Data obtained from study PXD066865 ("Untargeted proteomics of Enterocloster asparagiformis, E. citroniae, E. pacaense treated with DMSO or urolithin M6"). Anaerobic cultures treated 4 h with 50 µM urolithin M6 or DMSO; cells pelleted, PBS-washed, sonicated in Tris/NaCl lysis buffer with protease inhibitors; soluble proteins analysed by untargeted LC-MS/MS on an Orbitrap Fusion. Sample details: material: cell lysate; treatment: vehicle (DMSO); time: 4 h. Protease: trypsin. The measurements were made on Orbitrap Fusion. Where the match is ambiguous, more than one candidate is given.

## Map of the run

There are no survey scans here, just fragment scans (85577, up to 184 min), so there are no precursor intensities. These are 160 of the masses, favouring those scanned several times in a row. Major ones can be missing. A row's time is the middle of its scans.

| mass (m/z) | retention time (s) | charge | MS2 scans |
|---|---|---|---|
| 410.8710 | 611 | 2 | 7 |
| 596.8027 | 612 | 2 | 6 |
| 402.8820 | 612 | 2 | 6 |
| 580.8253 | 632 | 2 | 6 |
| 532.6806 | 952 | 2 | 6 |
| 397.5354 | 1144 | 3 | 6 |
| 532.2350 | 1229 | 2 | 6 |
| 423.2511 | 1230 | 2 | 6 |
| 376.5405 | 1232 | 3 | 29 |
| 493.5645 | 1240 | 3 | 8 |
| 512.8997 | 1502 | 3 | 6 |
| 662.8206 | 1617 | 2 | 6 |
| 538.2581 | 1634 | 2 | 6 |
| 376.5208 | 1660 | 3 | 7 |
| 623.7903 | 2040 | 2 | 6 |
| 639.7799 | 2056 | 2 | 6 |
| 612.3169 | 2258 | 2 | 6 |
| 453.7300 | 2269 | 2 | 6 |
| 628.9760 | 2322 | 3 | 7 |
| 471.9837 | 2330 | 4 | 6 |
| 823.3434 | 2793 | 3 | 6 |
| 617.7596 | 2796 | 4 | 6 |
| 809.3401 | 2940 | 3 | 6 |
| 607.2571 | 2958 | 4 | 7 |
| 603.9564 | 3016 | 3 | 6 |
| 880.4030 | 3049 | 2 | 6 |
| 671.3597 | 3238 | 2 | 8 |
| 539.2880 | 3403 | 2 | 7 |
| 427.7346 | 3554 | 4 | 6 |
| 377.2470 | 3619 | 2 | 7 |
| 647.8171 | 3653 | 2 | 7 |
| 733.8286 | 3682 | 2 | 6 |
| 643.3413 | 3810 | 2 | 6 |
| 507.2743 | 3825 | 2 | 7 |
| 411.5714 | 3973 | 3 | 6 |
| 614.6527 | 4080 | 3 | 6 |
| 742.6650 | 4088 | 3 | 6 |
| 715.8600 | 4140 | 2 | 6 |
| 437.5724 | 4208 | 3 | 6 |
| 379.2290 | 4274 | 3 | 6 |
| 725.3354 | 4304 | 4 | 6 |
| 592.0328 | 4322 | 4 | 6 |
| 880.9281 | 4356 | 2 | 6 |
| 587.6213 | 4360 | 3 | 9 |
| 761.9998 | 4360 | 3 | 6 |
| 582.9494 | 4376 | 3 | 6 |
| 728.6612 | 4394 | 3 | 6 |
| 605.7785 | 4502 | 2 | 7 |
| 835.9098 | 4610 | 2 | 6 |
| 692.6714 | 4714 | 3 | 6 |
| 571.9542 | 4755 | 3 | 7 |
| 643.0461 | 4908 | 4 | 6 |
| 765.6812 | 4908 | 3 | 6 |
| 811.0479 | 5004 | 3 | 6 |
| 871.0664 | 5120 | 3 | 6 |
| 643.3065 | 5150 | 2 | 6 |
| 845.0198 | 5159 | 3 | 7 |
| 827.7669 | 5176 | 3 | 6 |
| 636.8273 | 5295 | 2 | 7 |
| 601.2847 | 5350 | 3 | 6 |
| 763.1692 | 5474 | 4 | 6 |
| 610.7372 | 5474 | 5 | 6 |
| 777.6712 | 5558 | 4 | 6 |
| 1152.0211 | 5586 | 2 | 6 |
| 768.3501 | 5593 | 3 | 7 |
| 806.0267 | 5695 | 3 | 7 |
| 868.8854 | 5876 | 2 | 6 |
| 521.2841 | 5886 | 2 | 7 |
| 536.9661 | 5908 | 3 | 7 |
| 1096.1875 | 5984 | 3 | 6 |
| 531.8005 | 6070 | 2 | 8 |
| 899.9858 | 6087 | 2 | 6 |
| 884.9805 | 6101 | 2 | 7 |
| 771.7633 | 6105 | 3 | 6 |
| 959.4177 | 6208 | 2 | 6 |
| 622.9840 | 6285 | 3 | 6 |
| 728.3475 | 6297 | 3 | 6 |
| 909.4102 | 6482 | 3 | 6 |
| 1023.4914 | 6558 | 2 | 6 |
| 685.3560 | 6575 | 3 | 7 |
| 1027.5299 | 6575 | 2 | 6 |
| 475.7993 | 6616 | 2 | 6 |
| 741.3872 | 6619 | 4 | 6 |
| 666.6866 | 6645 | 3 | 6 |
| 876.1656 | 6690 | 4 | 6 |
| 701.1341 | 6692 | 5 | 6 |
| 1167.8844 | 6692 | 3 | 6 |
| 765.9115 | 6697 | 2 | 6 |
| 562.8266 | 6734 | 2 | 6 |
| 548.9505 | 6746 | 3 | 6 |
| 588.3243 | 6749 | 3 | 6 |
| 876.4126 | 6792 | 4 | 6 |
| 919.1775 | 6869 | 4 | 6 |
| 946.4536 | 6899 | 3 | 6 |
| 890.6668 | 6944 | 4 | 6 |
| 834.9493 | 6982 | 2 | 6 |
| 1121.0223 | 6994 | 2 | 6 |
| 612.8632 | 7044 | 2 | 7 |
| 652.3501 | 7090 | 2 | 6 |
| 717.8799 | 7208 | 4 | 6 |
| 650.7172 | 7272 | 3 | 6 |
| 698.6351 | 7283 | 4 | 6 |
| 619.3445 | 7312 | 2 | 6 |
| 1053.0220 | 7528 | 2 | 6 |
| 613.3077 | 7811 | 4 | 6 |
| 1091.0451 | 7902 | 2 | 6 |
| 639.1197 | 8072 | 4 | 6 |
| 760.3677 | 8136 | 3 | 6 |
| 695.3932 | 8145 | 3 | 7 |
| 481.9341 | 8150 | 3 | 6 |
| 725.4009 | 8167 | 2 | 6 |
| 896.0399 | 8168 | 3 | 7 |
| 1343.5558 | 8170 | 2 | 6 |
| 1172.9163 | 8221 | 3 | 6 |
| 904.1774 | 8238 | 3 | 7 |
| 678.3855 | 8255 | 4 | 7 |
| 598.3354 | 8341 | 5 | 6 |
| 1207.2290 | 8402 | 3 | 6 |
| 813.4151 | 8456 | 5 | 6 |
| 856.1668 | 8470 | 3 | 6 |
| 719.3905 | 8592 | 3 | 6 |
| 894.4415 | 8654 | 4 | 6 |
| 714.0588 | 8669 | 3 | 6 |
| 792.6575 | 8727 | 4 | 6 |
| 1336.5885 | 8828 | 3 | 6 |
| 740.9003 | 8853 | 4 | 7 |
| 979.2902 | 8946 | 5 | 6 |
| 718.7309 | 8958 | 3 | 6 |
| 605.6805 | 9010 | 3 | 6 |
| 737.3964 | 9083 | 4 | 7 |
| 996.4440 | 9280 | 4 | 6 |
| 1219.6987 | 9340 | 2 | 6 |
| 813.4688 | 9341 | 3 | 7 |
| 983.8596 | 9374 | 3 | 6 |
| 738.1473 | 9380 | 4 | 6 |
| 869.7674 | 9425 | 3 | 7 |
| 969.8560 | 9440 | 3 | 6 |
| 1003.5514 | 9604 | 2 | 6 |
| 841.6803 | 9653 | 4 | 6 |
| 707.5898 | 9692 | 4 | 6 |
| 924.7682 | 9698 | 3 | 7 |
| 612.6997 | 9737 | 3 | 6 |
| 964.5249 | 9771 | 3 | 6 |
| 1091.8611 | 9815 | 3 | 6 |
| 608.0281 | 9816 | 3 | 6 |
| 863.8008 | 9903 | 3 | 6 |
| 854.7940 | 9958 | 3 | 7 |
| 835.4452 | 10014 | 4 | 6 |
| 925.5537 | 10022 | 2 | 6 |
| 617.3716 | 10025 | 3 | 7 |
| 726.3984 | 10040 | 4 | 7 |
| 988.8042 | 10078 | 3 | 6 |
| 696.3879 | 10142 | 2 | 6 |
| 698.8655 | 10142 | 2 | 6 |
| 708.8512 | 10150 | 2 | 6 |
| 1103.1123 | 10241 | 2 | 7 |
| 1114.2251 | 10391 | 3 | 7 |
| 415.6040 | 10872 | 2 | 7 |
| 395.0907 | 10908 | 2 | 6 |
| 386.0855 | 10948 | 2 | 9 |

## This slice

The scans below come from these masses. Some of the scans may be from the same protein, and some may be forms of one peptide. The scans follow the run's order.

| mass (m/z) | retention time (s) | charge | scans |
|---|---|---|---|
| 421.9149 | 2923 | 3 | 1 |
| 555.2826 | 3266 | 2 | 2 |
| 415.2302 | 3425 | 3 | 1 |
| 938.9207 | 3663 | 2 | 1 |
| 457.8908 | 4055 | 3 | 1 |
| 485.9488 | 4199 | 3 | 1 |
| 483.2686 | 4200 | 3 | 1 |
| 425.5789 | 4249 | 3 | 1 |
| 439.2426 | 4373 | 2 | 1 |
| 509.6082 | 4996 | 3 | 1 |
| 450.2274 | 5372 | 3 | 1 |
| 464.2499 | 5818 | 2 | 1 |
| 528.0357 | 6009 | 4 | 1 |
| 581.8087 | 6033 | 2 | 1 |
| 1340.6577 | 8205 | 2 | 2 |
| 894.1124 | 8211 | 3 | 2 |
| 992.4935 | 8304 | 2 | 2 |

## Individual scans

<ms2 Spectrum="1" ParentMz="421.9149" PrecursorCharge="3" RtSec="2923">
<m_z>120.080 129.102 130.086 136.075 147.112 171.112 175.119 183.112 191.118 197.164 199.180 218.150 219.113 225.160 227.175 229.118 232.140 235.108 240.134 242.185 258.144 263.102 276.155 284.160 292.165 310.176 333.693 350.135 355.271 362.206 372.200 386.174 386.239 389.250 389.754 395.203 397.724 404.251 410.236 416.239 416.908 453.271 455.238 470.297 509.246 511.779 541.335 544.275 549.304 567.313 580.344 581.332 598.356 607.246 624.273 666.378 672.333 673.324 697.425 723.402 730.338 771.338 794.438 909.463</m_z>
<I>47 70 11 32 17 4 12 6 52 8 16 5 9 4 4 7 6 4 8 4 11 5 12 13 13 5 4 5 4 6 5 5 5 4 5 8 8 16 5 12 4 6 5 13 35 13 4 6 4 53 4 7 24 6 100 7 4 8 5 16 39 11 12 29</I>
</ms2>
Interpreted peaks:
y1 +K	147.112
y2 +E	276.155
y3 +K	404.251
y4 +Y	567.313
y4++	284.160
y5 +V	666.378
y5++	333.693
y6 +G	723.402
y6++	362.206
y7 +A	794.438
y7++	397.724
y8 +D	909.463
y8++	455.238
y9++ +I	511.779
b2 +KL	242.185
b3 +I	355.271
b4 +D	470.297
b5 +A	541.335
b6 +G	598.356
b7 +V	697.425
y1-H2O	129.102
y1-NH3	130.086
y2-H2O	258.144
y3-H2O	386.239
y4-H2O	549.304
b2-NH3	225.160
b4-NH3	453.271
b6-H2O	580.344
b6-NH3	581.332
prec-NH3+++	416.239
LI-CO internal	199.180
LI internal	227.175
ID internal	229.118
YK internal	292.165
Y immonium	136.075
Plausible peptides:
1) KLIDAGVYKEK 99%

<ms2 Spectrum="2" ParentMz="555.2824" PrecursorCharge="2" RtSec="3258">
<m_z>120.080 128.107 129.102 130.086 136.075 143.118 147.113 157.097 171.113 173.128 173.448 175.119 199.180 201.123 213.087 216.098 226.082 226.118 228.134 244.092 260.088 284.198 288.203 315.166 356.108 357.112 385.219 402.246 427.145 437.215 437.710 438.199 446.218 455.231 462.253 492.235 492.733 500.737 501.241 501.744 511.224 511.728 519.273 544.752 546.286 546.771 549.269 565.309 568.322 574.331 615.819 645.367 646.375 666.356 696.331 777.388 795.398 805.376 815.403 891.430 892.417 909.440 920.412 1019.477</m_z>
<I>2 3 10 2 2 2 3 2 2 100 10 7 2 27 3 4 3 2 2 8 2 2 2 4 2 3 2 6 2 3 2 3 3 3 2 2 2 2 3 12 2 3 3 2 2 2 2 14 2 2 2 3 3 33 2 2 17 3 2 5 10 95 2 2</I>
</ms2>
Interpreted peaks:
y1 +R	175.119
y2 +I	288.203
y3 +N	402.246
y4 +Y	565.309
y5 +T	666.356
y6 +E	795.398
y7 +N	909.440
b2 +TV	201.123
b3 +N	315.166
y3-NH3	385.219
y6-H2O	777.388
y7-H2O	891.430
y7-NH3	892.417
y7-H2O++	446.218
a2	173.128
prec-NH3++	546.771
NE-CO internal	216.098
NE-H2O internal	226.082
NI internal	228.134
NE internal	244.092
Y immonium	136.075
Plausible peptides:
1) TVNETYNIR 99%

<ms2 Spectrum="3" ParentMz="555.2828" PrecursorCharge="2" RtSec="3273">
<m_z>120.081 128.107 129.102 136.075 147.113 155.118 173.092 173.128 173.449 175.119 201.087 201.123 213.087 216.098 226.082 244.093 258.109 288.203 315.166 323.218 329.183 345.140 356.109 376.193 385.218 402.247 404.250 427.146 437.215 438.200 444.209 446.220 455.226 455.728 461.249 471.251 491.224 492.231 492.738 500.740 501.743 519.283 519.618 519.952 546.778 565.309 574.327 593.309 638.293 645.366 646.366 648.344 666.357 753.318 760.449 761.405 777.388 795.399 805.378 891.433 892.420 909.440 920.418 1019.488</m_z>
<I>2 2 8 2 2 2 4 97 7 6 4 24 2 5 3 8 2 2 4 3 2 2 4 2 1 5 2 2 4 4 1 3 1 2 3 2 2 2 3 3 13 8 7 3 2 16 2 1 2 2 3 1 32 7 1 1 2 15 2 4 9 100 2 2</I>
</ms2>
The same precursor as scan 2 and at about the same time. Shared peaks include that scan's b3, y1, y2, y3, y4, y5, y6 and y7.
Interpreted peaks:
y1 +R	175.119
y2 +I	288.203
y3 +N	402.247
y4 +Y	565.309
y5 +T	666.357
y6 +E	795.399
y7 +N	909.440
y7++	455.226
b2 +TV	201.123
b3 +N	315.166
b4 +E	444.209
y3-NH3	385.218
y5-H2O	648.344
y6-H2O	777.388
y7-H2O	891.433
y7-NH3	892.420
y7-H2O++	446.220
a2	173.128
NE-CO internal	216.098
NE-H2O internal	226.082
NE internal	244.093
NET internal	345.140
Y immonium	136.075
y7++ isotope	455.728
Plausible peptides:
1) TVNETYNIR 99%

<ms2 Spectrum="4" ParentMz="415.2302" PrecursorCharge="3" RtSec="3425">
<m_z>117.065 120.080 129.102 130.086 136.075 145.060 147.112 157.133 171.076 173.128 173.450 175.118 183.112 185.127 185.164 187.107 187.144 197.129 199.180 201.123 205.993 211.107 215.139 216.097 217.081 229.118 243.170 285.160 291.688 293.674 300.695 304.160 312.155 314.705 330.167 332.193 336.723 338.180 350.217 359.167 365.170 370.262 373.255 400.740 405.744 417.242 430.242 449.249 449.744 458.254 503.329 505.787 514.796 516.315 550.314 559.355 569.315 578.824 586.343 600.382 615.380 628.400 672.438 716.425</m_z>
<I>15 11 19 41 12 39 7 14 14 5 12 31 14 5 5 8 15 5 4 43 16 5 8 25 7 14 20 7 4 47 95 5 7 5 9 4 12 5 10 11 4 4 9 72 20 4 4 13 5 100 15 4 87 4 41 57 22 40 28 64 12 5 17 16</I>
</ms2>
Interpreted peaks:
y1 +R	175.118
y5	586.343
y5++	293.674
y6++ +L	350.217
y7++ +T	400.740
y8++ +D	458.254
y9++ +L	514.796
y10++ +A	550.314
y11++ +G	578.824
b2 +SG	145.060
b3 +A	216.097
y5-NH3	569.315
y5-NH3++	285.160
y8-H2O++	449.249
y8-NH3++	449.744
y9-H2O++	505.787
a2	117.065
AL-CO internal	157.133
AL internal	185.127
TL-CO internal	187.144
TL-H2O internal	197.129
LD-CO internal	201.123
TL internal	215.139
DT internal	217.081
LD internal	229.118
LDT-H2O internal	312.155
LDT internal	330.167
Plausible peptides:
1) SGALDTLPGTRR 99%

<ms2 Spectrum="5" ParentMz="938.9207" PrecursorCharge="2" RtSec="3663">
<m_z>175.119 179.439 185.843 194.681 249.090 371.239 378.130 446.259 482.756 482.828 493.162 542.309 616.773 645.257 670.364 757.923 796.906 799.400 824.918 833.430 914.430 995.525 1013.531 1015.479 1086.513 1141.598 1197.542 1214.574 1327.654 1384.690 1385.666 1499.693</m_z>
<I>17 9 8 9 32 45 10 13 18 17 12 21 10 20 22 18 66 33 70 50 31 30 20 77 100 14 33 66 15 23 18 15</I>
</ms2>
Interpreted peaks:
y1 +R	175.119
y3 +PV	371.239
y5 +GN	542.309
y6 +Q	670.364
y7 +E	799.400
y8 +D	914.430
y9 +T	1015.479
y10 +A	1086.513
y11 +Q	1214.574
y12 +L	1327.654
y13 +G	1384.690
y14 +D	1499.693
b2 +M(+15.99)T	249.090
b3 +E	378.130
b4 +D	493.162
y11-NH3	1197.542
b6-H2O	645.257
Plausible peptides:
1) M(+15.99)TEDGLQATDEQGNPVR 99%

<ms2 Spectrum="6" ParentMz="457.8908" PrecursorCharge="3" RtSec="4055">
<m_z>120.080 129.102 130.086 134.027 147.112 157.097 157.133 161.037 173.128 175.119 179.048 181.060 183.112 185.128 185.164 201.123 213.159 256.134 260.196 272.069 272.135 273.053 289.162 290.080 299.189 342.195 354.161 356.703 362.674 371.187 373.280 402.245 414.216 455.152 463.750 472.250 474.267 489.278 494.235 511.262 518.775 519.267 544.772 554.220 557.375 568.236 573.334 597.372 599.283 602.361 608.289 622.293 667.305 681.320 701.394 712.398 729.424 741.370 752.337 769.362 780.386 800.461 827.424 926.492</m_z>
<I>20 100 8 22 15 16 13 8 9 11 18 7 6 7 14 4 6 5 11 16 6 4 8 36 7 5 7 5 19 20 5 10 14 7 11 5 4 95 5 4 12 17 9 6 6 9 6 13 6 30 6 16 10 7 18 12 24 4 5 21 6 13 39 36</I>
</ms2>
Interpreted peaks:
y1 +K	147.112
y2 +L	260.196
y3 +I	373.280
y5 +SH	597.372
y5++	299.189
y6 +D	712.398
y6++	356.703
y7 +D	827.424
y7++	414.216
y8 +V	926.492
y8++	463.750
y10++ +C[+58.0055]Q	608.289
b2 +GV	157.097
y1-NH3	130.086
y9-H2O++	518.775
y9-NH3++	519.267
y10-H2O++	599.283
a2	129.102
DDSH internal	455.152
Plausible peptides:
1) GVC[+58.0055]QVDDSHILK 90%
Probable co-eluting peptide: LEHNQFISINR, charge 3, m/z 457.58; its peaks: y1 175.119, y2 289.162, y3 402.245, y4 489.278, b4 494.235, y5 602.361, b5 622.293, b6 769.362

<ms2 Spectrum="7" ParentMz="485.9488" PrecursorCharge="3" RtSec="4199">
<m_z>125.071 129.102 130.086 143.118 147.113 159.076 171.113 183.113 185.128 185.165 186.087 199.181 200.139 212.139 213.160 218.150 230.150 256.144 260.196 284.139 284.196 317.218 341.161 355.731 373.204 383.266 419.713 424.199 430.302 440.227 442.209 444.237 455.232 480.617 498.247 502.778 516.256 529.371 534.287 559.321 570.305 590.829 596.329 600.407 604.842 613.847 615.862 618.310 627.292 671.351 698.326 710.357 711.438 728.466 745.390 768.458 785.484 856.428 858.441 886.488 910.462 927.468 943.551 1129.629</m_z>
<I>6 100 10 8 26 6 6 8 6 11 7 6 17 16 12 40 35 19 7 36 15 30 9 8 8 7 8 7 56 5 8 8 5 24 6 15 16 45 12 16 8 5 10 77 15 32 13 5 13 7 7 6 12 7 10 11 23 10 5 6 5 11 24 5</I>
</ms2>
Interpreted peaks:
y1 +K	147.113
y2 +A	218.150
y3 +V	317.218
y4 +L	430.302
y5 +V	529.371
y6 +A	600.407
y7 +Q	728.466
y8 +G	785.484
y10 +GT	943.551
y11 +W	1129.629
y12++ +P	613.847
b2 +TK	230.150
b5 +PWG	570.305
b6 +T	671.351
b8 +GQ	856.428
b9 +A	927.468
y1-H2O	129.102
y1-NH3	130.086
y2-H2O	200.139
y7-NH3	711.438
y8-NH3	768.458
y12-H2O++	604.842
b2-H2O	212.139
b7-H2O	710.357
b8-H2O++	419.713
b9-H2O++	455.232
AV-CO internal	143.118
GT internal	159.076
AV internal	171.113
VL-CO internal	185.165
GQ internal	186.087
VL internal	213.160
PW-CO internal	256.144
PW internal	284.139
AVL internal	284.196
PWG internal	341.161
AVLV internal	383.266
PWGT internal	442.209
PWGTGQ internal	627.292
Plausible peptides:
1) TKPWGTGQAVLVAK 99%

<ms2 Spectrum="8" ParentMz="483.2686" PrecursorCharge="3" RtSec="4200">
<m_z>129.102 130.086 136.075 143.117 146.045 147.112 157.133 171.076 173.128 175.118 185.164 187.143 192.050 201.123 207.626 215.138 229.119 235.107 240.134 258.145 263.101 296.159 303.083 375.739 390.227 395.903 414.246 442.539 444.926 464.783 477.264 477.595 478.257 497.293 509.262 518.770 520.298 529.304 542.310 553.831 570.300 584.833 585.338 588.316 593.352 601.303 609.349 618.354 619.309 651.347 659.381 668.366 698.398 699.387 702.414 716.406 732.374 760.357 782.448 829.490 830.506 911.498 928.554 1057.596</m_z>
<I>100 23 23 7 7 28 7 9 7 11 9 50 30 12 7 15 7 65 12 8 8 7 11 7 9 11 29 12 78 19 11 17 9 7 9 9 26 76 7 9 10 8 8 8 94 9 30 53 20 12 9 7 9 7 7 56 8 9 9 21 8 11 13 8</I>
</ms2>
Interpreted peaks:
y1 +K	147.112
y5	659.381
y6 +G	716.406
y7 +I	829.490
y8 +V	928.554
y8++	464.783
y9 +E	1057.596
y9++	529.304
y10++ +K	593.352
y10+++	395.903
y11+++ +F	444.926
b2 +DF	263.101
b5 +KEV	619.309
b11++	651.347
y1-H2O	129.102
y1-NH3	130.086
y2-H2O	258.145
y6-H2O	698.398
y9-H2O++	520.298
y10-NH3++	584.833
b5-H2O	601.303
a2	235.107
prec-H2O+++	477.264
prec-NH3+++	477.595
EV-CO internal	201.123
EV internal	229.119
y10-NH3++ isotope	585.338
Plausible peptides:
1) DFKEVIGNRIEK 99%

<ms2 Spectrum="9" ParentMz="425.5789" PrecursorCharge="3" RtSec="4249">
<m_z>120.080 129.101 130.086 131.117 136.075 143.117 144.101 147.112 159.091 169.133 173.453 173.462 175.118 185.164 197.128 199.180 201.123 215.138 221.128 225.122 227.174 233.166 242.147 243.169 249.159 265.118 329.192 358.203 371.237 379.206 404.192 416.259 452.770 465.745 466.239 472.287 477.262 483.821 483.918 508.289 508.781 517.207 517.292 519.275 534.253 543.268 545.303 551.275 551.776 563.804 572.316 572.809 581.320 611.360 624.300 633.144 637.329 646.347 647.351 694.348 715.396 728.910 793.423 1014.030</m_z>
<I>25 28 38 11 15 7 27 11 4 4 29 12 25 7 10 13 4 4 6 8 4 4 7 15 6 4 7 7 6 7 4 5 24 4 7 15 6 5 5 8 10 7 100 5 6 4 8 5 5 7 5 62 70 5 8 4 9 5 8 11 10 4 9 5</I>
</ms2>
Interpreted peaks:
y1 +R	175.118
y4 +PLS	472.287
y6++ +LR	371.237
y7++ +Y	452.770
y8++ +E	517.292
y9++ +Q	581.320
b2 +LQ	242.147
b4 +EY	534.253
y3-NH3	358.203
y5-NH3	611.360
y8-H2O++	508.289
y8-NH3++	508.781
y9-H2O++	572.316
y9-NH3++	572.809
b2-NH3	225.122
LS internal	201.123
Y immonium	136.075
Plausible peptides:
1) LQEYLRPLSR 98%

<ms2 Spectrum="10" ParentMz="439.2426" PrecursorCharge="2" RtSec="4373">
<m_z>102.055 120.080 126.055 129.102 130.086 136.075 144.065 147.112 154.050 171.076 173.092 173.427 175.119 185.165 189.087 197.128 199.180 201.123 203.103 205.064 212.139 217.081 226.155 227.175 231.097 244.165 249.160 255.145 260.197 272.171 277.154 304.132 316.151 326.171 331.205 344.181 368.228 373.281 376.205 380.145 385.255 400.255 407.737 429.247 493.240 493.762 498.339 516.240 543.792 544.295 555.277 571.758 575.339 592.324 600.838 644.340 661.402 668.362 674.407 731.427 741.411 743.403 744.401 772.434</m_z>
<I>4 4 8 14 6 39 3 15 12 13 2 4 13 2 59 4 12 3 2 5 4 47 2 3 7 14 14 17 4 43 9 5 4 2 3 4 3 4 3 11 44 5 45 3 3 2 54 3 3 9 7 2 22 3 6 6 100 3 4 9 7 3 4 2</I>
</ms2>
Interpreted peaks:
y1 +R	175.119
y2 +P	272.171
y3 +L	385.255
y4 +L	498.339
y5 +Y	661.402
y5++	331.205
b2 +SE	217.081
b3 +Y	380.145
y2-NH3	255.145
y3-NH3	368.228
y6-H2O	772.434
a2	189.087
LL-CO internal	199.180
LL internal	227.175
YL-CO internal	249.160
YL internal	277.154
E immonium	102.055
Y immonium	136.075
Plausible peptides:
1) SEYLLPR 99%
Probable co-eluting peptide: M(+15.99)GVSDLIK, charge 2, m/z 439.74; its peaks: y1 147.112, b2 205.064, y2 260.197, b3 304.132, y3 373.281, y5 575.339, y6 674.407, y7 731.427

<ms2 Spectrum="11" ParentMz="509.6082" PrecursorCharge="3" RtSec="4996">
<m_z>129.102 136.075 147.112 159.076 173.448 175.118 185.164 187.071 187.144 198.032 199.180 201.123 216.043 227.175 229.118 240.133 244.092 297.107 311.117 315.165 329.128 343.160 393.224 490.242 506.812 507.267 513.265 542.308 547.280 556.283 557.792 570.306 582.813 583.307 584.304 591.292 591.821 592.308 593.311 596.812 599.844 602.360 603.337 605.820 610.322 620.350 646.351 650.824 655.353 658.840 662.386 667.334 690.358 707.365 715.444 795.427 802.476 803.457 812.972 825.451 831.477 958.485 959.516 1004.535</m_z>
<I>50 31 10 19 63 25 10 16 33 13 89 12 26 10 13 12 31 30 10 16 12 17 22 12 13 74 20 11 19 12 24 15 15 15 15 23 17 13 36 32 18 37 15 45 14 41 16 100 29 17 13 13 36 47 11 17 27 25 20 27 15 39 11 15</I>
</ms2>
Interpreted peaks:
y2 +YD	297.107
y5 +EKL	667.334
y6 +K	795.427
y7 +Y	958.485
y9++ +GV	557.792
y10++ +A	593.311
y11++ +D	650.824
y12++ +I	707.365
b2 +LI	227.175
y10-H2O++	584.304
a2	199.180
DAG internal	244.092
DAGV internal	343.160
Y immonium	136.075
Plausible peptides:
1) LIDAGVYKEKLYD 99%

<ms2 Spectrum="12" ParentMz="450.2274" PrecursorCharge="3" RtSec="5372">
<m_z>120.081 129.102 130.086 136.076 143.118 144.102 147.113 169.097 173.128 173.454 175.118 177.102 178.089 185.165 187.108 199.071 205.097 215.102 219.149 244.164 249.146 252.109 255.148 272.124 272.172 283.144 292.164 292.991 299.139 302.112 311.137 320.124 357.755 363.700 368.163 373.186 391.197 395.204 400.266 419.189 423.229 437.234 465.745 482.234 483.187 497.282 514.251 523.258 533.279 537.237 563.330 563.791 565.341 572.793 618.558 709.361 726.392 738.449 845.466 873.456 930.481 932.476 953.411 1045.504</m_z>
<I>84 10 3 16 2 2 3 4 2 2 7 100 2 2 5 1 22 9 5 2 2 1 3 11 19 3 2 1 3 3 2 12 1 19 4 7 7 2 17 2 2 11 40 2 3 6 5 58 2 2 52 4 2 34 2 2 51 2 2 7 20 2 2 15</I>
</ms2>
Interpreted peaks:
y1 +R	175.118
y2 +P	272.172
y3 +K	400.266
y4 +Y	563.330
y5 +Y	726.392
y5++	363.700
y6 +F	873.456
y6++	437.234
y7 +G	930.481
y7++	465.745
y8 +D	1045.504
y8++	523.258
y9++ +V	572.793
b2 +GF	205.097
b4 +VD	419.189
y2-NH3	255.148
y5-NH3	709.361
y8-H2O++	514.251
y9-H2O++	563.791
a2	177.102
a4	391.197
VD-CO internal	187.108
VD internal	215.102
VDG internal	272.124
FY-CO internal	283.144
YK internal	292.164
FY internal	311.137
DGF internal	320.124
GFY internal	368.163
DGFY internal	483.187
F immonium	120.081
Y immonium	136.076
Plausible peptides:
1) GFVDGFYYKPR 99%

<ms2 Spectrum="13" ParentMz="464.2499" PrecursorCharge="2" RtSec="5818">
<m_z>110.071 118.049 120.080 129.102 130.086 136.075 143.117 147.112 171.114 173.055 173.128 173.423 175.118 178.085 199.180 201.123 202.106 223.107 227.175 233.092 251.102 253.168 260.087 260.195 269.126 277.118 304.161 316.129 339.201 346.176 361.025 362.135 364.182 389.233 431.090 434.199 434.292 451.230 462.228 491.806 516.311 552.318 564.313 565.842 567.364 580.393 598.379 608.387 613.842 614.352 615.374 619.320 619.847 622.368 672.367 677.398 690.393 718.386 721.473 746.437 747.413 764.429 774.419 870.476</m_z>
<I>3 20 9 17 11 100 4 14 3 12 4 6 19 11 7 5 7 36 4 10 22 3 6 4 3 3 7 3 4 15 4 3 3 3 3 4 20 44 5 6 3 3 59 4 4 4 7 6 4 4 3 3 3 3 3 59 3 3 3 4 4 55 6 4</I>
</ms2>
Interpreted peaks:
y1 +R	175.118
y2 +E	304.161
y3 +F	451.230
y4 +L	564.313
y5 +L	677.398
y5++	339.201
y6 +S	764.429
b2 +YS	251.102
b3 +L	364.182
y3-NH3	434.199
b2-H2O	233.092
b3-H2O	346.176
a2	223.107
SL-CO internal	173.128
LL-CO internal	199.180
SL internal	201.123
LL internal	227.175
FE internal	277.118
F immonium	120.080
Y immonium	136.075
Plausible peptides:
1) YSLLFER 99%

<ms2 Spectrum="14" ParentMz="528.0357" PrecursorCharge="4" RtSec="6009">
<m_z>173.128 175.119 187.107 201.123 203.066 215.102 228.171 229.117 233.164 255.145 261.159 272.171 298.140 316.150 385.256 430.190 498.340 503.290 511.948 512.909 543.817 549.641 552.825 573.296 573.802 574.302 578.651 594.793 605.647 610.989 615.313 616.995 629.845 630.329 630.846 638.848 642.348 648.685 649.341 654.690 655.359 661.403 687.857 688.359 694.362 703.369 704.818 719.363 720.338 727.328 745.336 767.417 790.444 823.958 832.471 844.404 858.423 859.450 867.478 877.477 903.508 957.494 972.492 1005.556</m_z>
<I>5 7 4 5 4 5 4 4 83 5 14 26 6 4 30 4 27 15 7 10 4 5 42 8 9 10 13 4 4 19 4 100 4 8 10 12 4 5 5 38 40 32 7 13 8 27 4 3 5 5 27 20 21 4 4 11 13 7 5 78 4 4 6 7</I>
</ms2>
Relative to scan 10, this peptide measures about 1231.64 Da heavier. Recurring here: that scan's y1, y2, y3, y4 and y5.
Interpreted peaks:
y1 +R	175.119
y2 +P	272.171
y3 +L	385.256
y4 +L	498.340
y5 +Y	661.403
y6 +E	790.444
y7 +S	877.477
y8++ +K	503.290
y9++ +V	552.825
y11++ +GD	638.848
y12++ +E	703.369
y13++ +K	767.417
y13+++	511.948
y14++ +L	823.958
y14+++	549.641
y15++ +S	867.478
y15+++	578.651
y16+++ +D	616.995
y17+++ +L	654.690
b2 +FL	261.159
y2-NH3	255.145
y9-H2O++	543.817
y11-H2O++	629.845
y11-NH3++	630.329
y12-H2O++	694.362
a2	233.164
SL-CO internal	173.128
DV-CO internal	187.107
SL internal	201.123
DS internal	203.066
DV internal	215.102
VK internal	228.171
LD internal	229.117
LDS-H2O internal	298.140
LDS internal	316.150
KEGD internal	430.190
Plausible peptides:
1) FLDSLKEGDVKSEYLLPR 99%

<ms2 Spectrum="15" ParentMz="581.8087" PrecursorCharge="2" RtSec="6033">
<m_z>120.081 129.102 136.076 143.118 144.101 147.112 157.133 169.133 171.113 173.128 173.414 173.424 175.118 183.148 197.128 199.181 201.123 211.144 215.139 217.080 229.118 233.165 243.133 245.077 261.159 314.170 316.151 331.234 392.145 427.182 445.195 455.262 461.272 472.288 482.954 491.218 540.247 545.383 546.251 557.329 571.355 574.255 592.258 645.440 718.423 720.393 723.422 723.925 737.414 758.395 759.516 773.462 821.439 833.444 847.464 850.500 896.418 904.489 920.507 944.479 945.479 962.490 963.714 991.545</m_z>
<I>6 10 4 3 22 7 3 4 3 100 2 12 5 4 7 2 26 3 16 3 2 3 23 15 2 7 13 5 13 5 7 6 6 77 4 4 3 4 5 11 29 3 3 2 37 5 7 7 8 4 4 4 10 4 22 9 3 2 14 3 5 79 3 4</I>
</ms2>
Interpreted peaks:
y1 +R	175.118
y4 +PLS	472.288
y5 +V	571.355
y6 +F	718.423
y7 +E	847.464
y8 +D	962.490
b2 +SI	201.123
b3 +D	316.151
b4 +E	445.195
b5 +F	592.258
y4-NH3	455.262
y8-H2O	944.479
b4-H2O	427.182
b5-H2O	574.255
a2	173.128
VP-CO internal	169.133
PL-CO internal	183.148
VP internal	197.128
PL internal	211.144
DE-CO internal	217.080
ID internal	229.118
DE internal	245.077
DEF internal	392.145
F immonium	120.081
Plausible peptides:
1) SIDEFVPLSR 99%

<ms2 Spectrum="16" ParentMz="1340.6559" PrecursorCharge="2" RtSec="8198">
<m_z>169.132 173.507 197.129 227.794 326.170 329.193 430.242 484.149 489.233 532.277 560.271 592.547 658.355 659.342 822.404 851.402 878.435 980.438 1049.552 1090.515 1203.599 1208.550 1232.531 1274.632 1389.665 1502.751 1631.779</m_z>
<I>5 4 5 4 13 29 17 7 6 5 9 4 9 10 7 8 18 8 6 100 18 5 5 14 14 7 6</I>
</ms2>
Interpreted peaks:
y3 +PGR	329.193
y4 +T	430.242
y6 +EV	658.355
y8 +GY	878.435
y10 +PD	1090.515
y11 +L	1203.599
y12 +A	1274.632
y13 +D	1389.665
y14 +L	1502.751
y15 +E	1631.779
VP-CO internal	169.132
VP internal	197.129
PVE internal	326.170
PVEY internal	489.233
PVEYA internal	560.271
Plausible peptides:
1) VVPVEYAYQELDALPDGYEVTPGR 90%

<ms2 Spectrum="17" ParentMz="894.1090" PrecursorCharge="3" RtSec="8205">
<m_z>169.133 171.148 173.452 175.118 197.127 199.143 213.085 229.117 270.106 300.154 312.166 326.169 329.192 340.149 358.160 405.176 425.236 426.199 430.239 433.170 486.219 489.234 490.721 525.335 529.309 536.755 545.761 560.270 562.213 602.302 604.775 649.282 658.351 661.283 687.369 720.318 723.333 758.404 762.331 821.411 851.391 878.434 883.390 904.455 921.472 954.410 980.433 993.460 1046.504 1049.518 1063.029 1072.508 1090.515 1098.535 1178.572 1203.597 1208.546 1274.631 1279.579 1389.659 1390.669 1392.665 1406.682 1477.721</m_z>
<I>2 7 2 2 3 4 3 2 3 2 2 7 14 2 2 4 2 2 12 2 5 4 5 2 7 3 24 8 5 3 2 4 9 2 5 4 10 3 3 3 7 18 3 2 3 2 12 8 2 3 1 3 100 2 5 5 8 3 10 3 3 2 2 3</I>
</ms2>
The same neutral mass as scan 16, at another charge and at about the same time. The peaks in common include scan 16's y3, y4, y6, y8, y10, y11, y12 and y13.
Interpreted peaks:
y1 +R	175.118
y3 +PG	329.192
y4 +T	430.239
y5 +V	529.309
y6 +E	658.351
y7 +Y	821.411
y8 +G	878.434
y9 +D	993.460
y10 +P	1090.515
y10++	545.761
y11 +L	1203.597
y11++	602.302
y12 +A	1274.631
y13 +D	1389.659
b2 +VV	199.143
b6	687.369
b7 +A	758.404
b8 +Y	921.472
b9 +Q	1049.518
b10 +E	1178.572
b12 +LD	1406.682
b13 +A	1477.721
y3-NH3	312.166
y10-H2O	1072.508
y10-H2O++	536.755
a2	171.148
VP-CO internal	169.133
VP internal	197.127
PD internal	213.085
VE internal	229.117
PDG internal	270.106
LDA internal	300.154
PVE internal	326.169
ELD-H2O internal	340.149
ELD internal	358.160
VPVE internal	425.236
PDGY internal	433.170
QELD internal	486.219
PVEY internal	489.234
PVEYA internal	560.270
PDGYE internal	562.213
PDGYEV internal	661.283
PVEYAY internal	723.333
y13 isotope	1390.669
Plausible peptides:
1) VVPVEYAYQELDALPDGYEVTPGR 99%

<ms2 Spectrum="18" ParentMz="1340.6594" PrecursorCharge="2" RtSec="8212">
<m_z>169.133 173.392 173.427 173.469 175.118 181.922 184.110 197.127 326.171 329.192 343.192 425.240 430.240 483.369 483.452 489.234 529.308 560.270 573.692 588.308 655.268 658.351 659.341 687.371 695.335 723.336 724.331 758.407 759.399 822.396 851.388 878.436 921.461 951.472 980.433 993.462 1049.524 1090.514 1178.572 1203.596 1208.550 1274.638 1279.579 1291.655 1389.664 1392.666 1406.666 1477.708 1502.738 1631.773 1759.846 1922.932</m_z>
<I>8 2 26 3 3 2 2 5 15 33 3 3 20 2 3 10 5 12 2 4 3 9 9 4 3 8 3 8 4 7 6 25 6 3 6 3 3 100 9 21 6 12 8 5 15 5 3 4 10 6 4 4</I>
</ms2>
Same neutral mass as scan 17, in a different charge state and at about the same time. Shared peaks include that scan's y5, y6, y8, y9, y10, y11, y12 and y13.
Interpreted peaks:
y1 +R	175.118
y3 +PG	329.192
y4 +T	430.240
y5 +V	529.308
y6 +E	658.351
y8 +GY	878.436
y9 +D	993.462
y10 +P	1090.514
y11 +L	1203.596
y12 +A	1274.638
y13 +D	1389.664
y13++	695.335
y14 +L	1502.738
y15 +E	1631.773
y16 +Q	1759.846
b6	687.371
b7 +A	758.407
b8 +Y	921.461
b9 +Q	1049.524
b10 +E	1178.572
b11 +L	1291.655
b12 +D	1406.666
b13 +A	1477.708
VP-CO internal	169.133
VP internal	197.127
PVE internal	326.171
VPVE internal	425.240
PVEY internal	489.234
PVEYA internal	560.270
PVEYAY internal	723.336
Plausible peptides:
1) VVPVEYAYQELDALPDGYEVTPGR 99%

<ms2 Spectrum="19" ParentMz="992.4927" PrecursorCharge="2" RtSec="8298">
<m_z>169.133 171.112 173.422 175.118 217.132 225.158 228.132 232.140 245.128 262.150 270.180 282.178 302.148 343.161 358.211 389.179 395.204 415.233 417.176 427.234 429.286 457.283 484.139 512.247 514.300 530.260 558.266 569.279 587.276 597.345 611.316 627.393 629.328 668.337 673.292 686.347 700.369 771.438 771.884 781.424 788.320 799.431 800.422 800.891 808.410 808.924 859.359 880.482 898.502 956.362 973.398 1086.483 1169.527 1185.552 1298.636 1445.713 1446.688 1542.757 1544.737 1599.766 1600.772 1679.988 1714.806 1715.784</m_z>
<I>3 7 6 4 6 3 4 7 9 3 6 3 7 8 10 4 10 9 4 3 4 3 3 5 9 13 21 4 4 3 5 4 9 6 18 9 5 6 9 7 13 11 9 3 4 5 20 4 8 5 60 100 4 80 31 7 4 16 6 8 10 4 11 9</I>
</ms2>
Interpreted peaks:
y1 +R	175.118
y2 +G	232.140
y3 +Y	395.204
y4 +Y	558.266
y5 +D	673.292
y6 +D	788.320
y7 +A	859.359
y8 +N	973.398
y9 +I	1086.483
y10 +V	1185.552
y11 +L	1298.636
y12 +F	1445.713
y13 +P	1542.757
y13++	771.884
y14 +G	1599.766
y15 +D	1714.806
b2 +GL	171.112
b3 +V	270.180
b7	686.347
b8 +L	799.431
b9 +V	898.502
b7-H2O	668.337
b8-H2O	781.424
b9-H2O	880.482
a8	771.438
PF-CO internal	217.132
IN internal	228.132
PF internal	245.128
GPF internal	302.148
PFL internal	358.211
GPFL internal	415.233
DGPF internal	417.176
PFLV internal	457.283
y14 isotope	1600.772
Plausible peptides:
1) GLVDGPFLVINADDYYGR 99%

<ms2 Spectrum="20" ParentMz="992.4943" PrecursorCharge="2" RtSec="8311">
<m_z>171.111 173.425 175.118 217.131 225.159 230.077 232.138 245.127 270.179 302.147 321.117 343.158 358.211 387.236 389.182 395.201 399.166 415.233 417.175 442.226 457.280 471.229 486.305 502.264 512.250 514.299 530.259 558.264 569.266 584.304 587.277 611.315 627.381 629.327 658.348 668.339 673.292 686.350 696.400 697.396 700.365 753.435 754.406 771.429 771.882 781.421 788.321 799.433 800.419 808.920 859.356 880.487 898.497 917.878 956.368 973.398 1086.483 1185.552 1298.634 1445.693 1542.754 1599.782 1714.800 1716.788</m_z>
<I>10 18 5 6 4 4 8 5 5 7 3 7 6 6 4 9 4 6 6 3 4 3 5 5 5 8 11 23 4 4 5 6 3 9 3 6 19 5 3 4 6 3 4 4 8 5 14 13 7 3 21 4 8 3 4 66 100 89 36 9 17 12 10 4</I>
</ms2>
Same precursor as scan 19 and at about the same time. Recurring here: scan 19's y9, y10, y11, y12, y13, y13++, y14 and y15.
Interpreted peaks:
y1 +R	175.118
y2 +G	232.138
y3 +Y	395.201
y4 +Y	558.264
y5 +D	673.292
y6 +D	788.321
y7 +A	859.356
y8 +N	973.398
y9 +I	1086.483
y10 +V	1185.552
y11 +L	1298.634
y12 +F	1445.693
y13 +P	1542.754
y13++	771.882
y14 +G	1599.782
y15 +D	1714.800
b2 +GL	171.111
b3 +V	270.179
b5 +DG	442.226
b7 +PF	686.350
b8 +L	799.433
b9 +V	898.497
y8-NH3	956.368
b7-H2O	668.339
b8-H2O	781.421
b9-H2O	880.487
PF-CO internal	217.131
PF internal	245.127
GPF internal	302.147
PFL internal	358.211
GPFL internal	415.233
DGPF internal	417.175
PFLV internal	457.280
Plausible peptides:
1) GLVDGPFLVINADDYYGR 99%

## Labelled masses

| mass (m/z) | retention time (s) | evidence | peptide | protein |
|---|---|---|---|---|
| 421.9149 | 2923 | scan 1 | KLIDAGVYKEK | Nucleotidyltransferase (A0AA41K4Y9) |
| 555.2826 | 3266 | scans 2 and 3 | TVNETYNIR | Nucleotidyltransferase (A0AA41K4Y9) |
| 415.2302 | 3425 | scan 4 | SGALDTLPGTRR | DNA polymerase III subunit alpha (A0AA41FHJ1) |
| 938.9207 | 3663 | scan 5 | M(+15.99)TEDGLQATDEQGNPVR | Nucleotidyltransferase (A0AA41K4Y9) |
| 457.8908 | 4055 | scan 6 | GVC[+58.0055]QVDDSHILK | Nucleotidyltransferase (A0AA41K4Y9) |
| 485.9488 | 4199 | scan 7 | TKPWGTGQAVLVAK | Nucleotidyltransferase (A0AA41K4Y9) |
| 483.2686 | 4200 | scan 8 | DFKEVIGNRIEK | Nucleotidyltransferase (A0AA41K4Y9) |
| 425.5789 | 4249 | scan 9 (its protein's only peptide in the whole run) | LQEYLRPLSR | ATP/maltotriose-dependent transcriptional regulator MalT (A0ABV2G675) (rests on one peptide) |
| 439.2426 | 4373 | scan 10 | SEYLLPR | Nucleotidyltransferase (A0AA41K4Y9) |
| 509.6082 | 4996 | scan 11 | LIDAGVYKEKLYD | Nucleotidyltransferase (A0AA41K4Y9) |
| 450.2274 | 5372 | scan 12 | GFVDGFYYKPR | DNA polymerase III subunit alpha (A0AA41FHJ1) |
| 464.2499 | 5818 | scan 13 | YSLLFER | DNA polymerase III subunit alpha (A0AA41FHJ1) |
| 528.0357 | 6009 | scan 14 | FLDSLKEGDVKSEYLLPR | Nucleotidyltransferase (A0AA41K4Y9) |
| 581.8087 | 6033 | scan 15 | SIDEFVPLSR | DNA polymerase III subunit alpha (A0AA41FHJ1) |
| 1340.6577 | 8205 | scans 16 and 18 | VVPVEYAYQELDALPDGYEVTPGR | Nucleotidyltransferase (A0AA41K4Y9) |
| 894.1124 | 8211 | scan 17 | VVPVEYAYQELDALPDGYEVTPGR | Nucleotidyltransferase (A0AA41K4Y9) |
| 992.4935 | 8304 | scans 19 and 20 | GLVDGPFLVINADDYYGR | Nucleotidyltransferase (A0AA41K4Y9) |

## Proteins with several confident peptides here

- Scans 1, 2, 3, 5, 6, 7, 8, 10, 11, 14, 16, 17, 18, 19 and 20: 11 peptides of Nucleotidyltransferase (ABID13_001923, A0AA41K4Y9, Enterocloster citroniae). These scans cover residues 61-128, 171-208, 237-254 and 294-307 of its 307 residues.
- Scans 4, 12, 13 and 15: 4 peptides of DNA polymerase III subunit alpha (ABID13_001173, A0AA41FHJ1, Enterocloster citroniae). These scans cover residues 109-119, 380-386, 517-526 and 877-888 of its 1161 residues.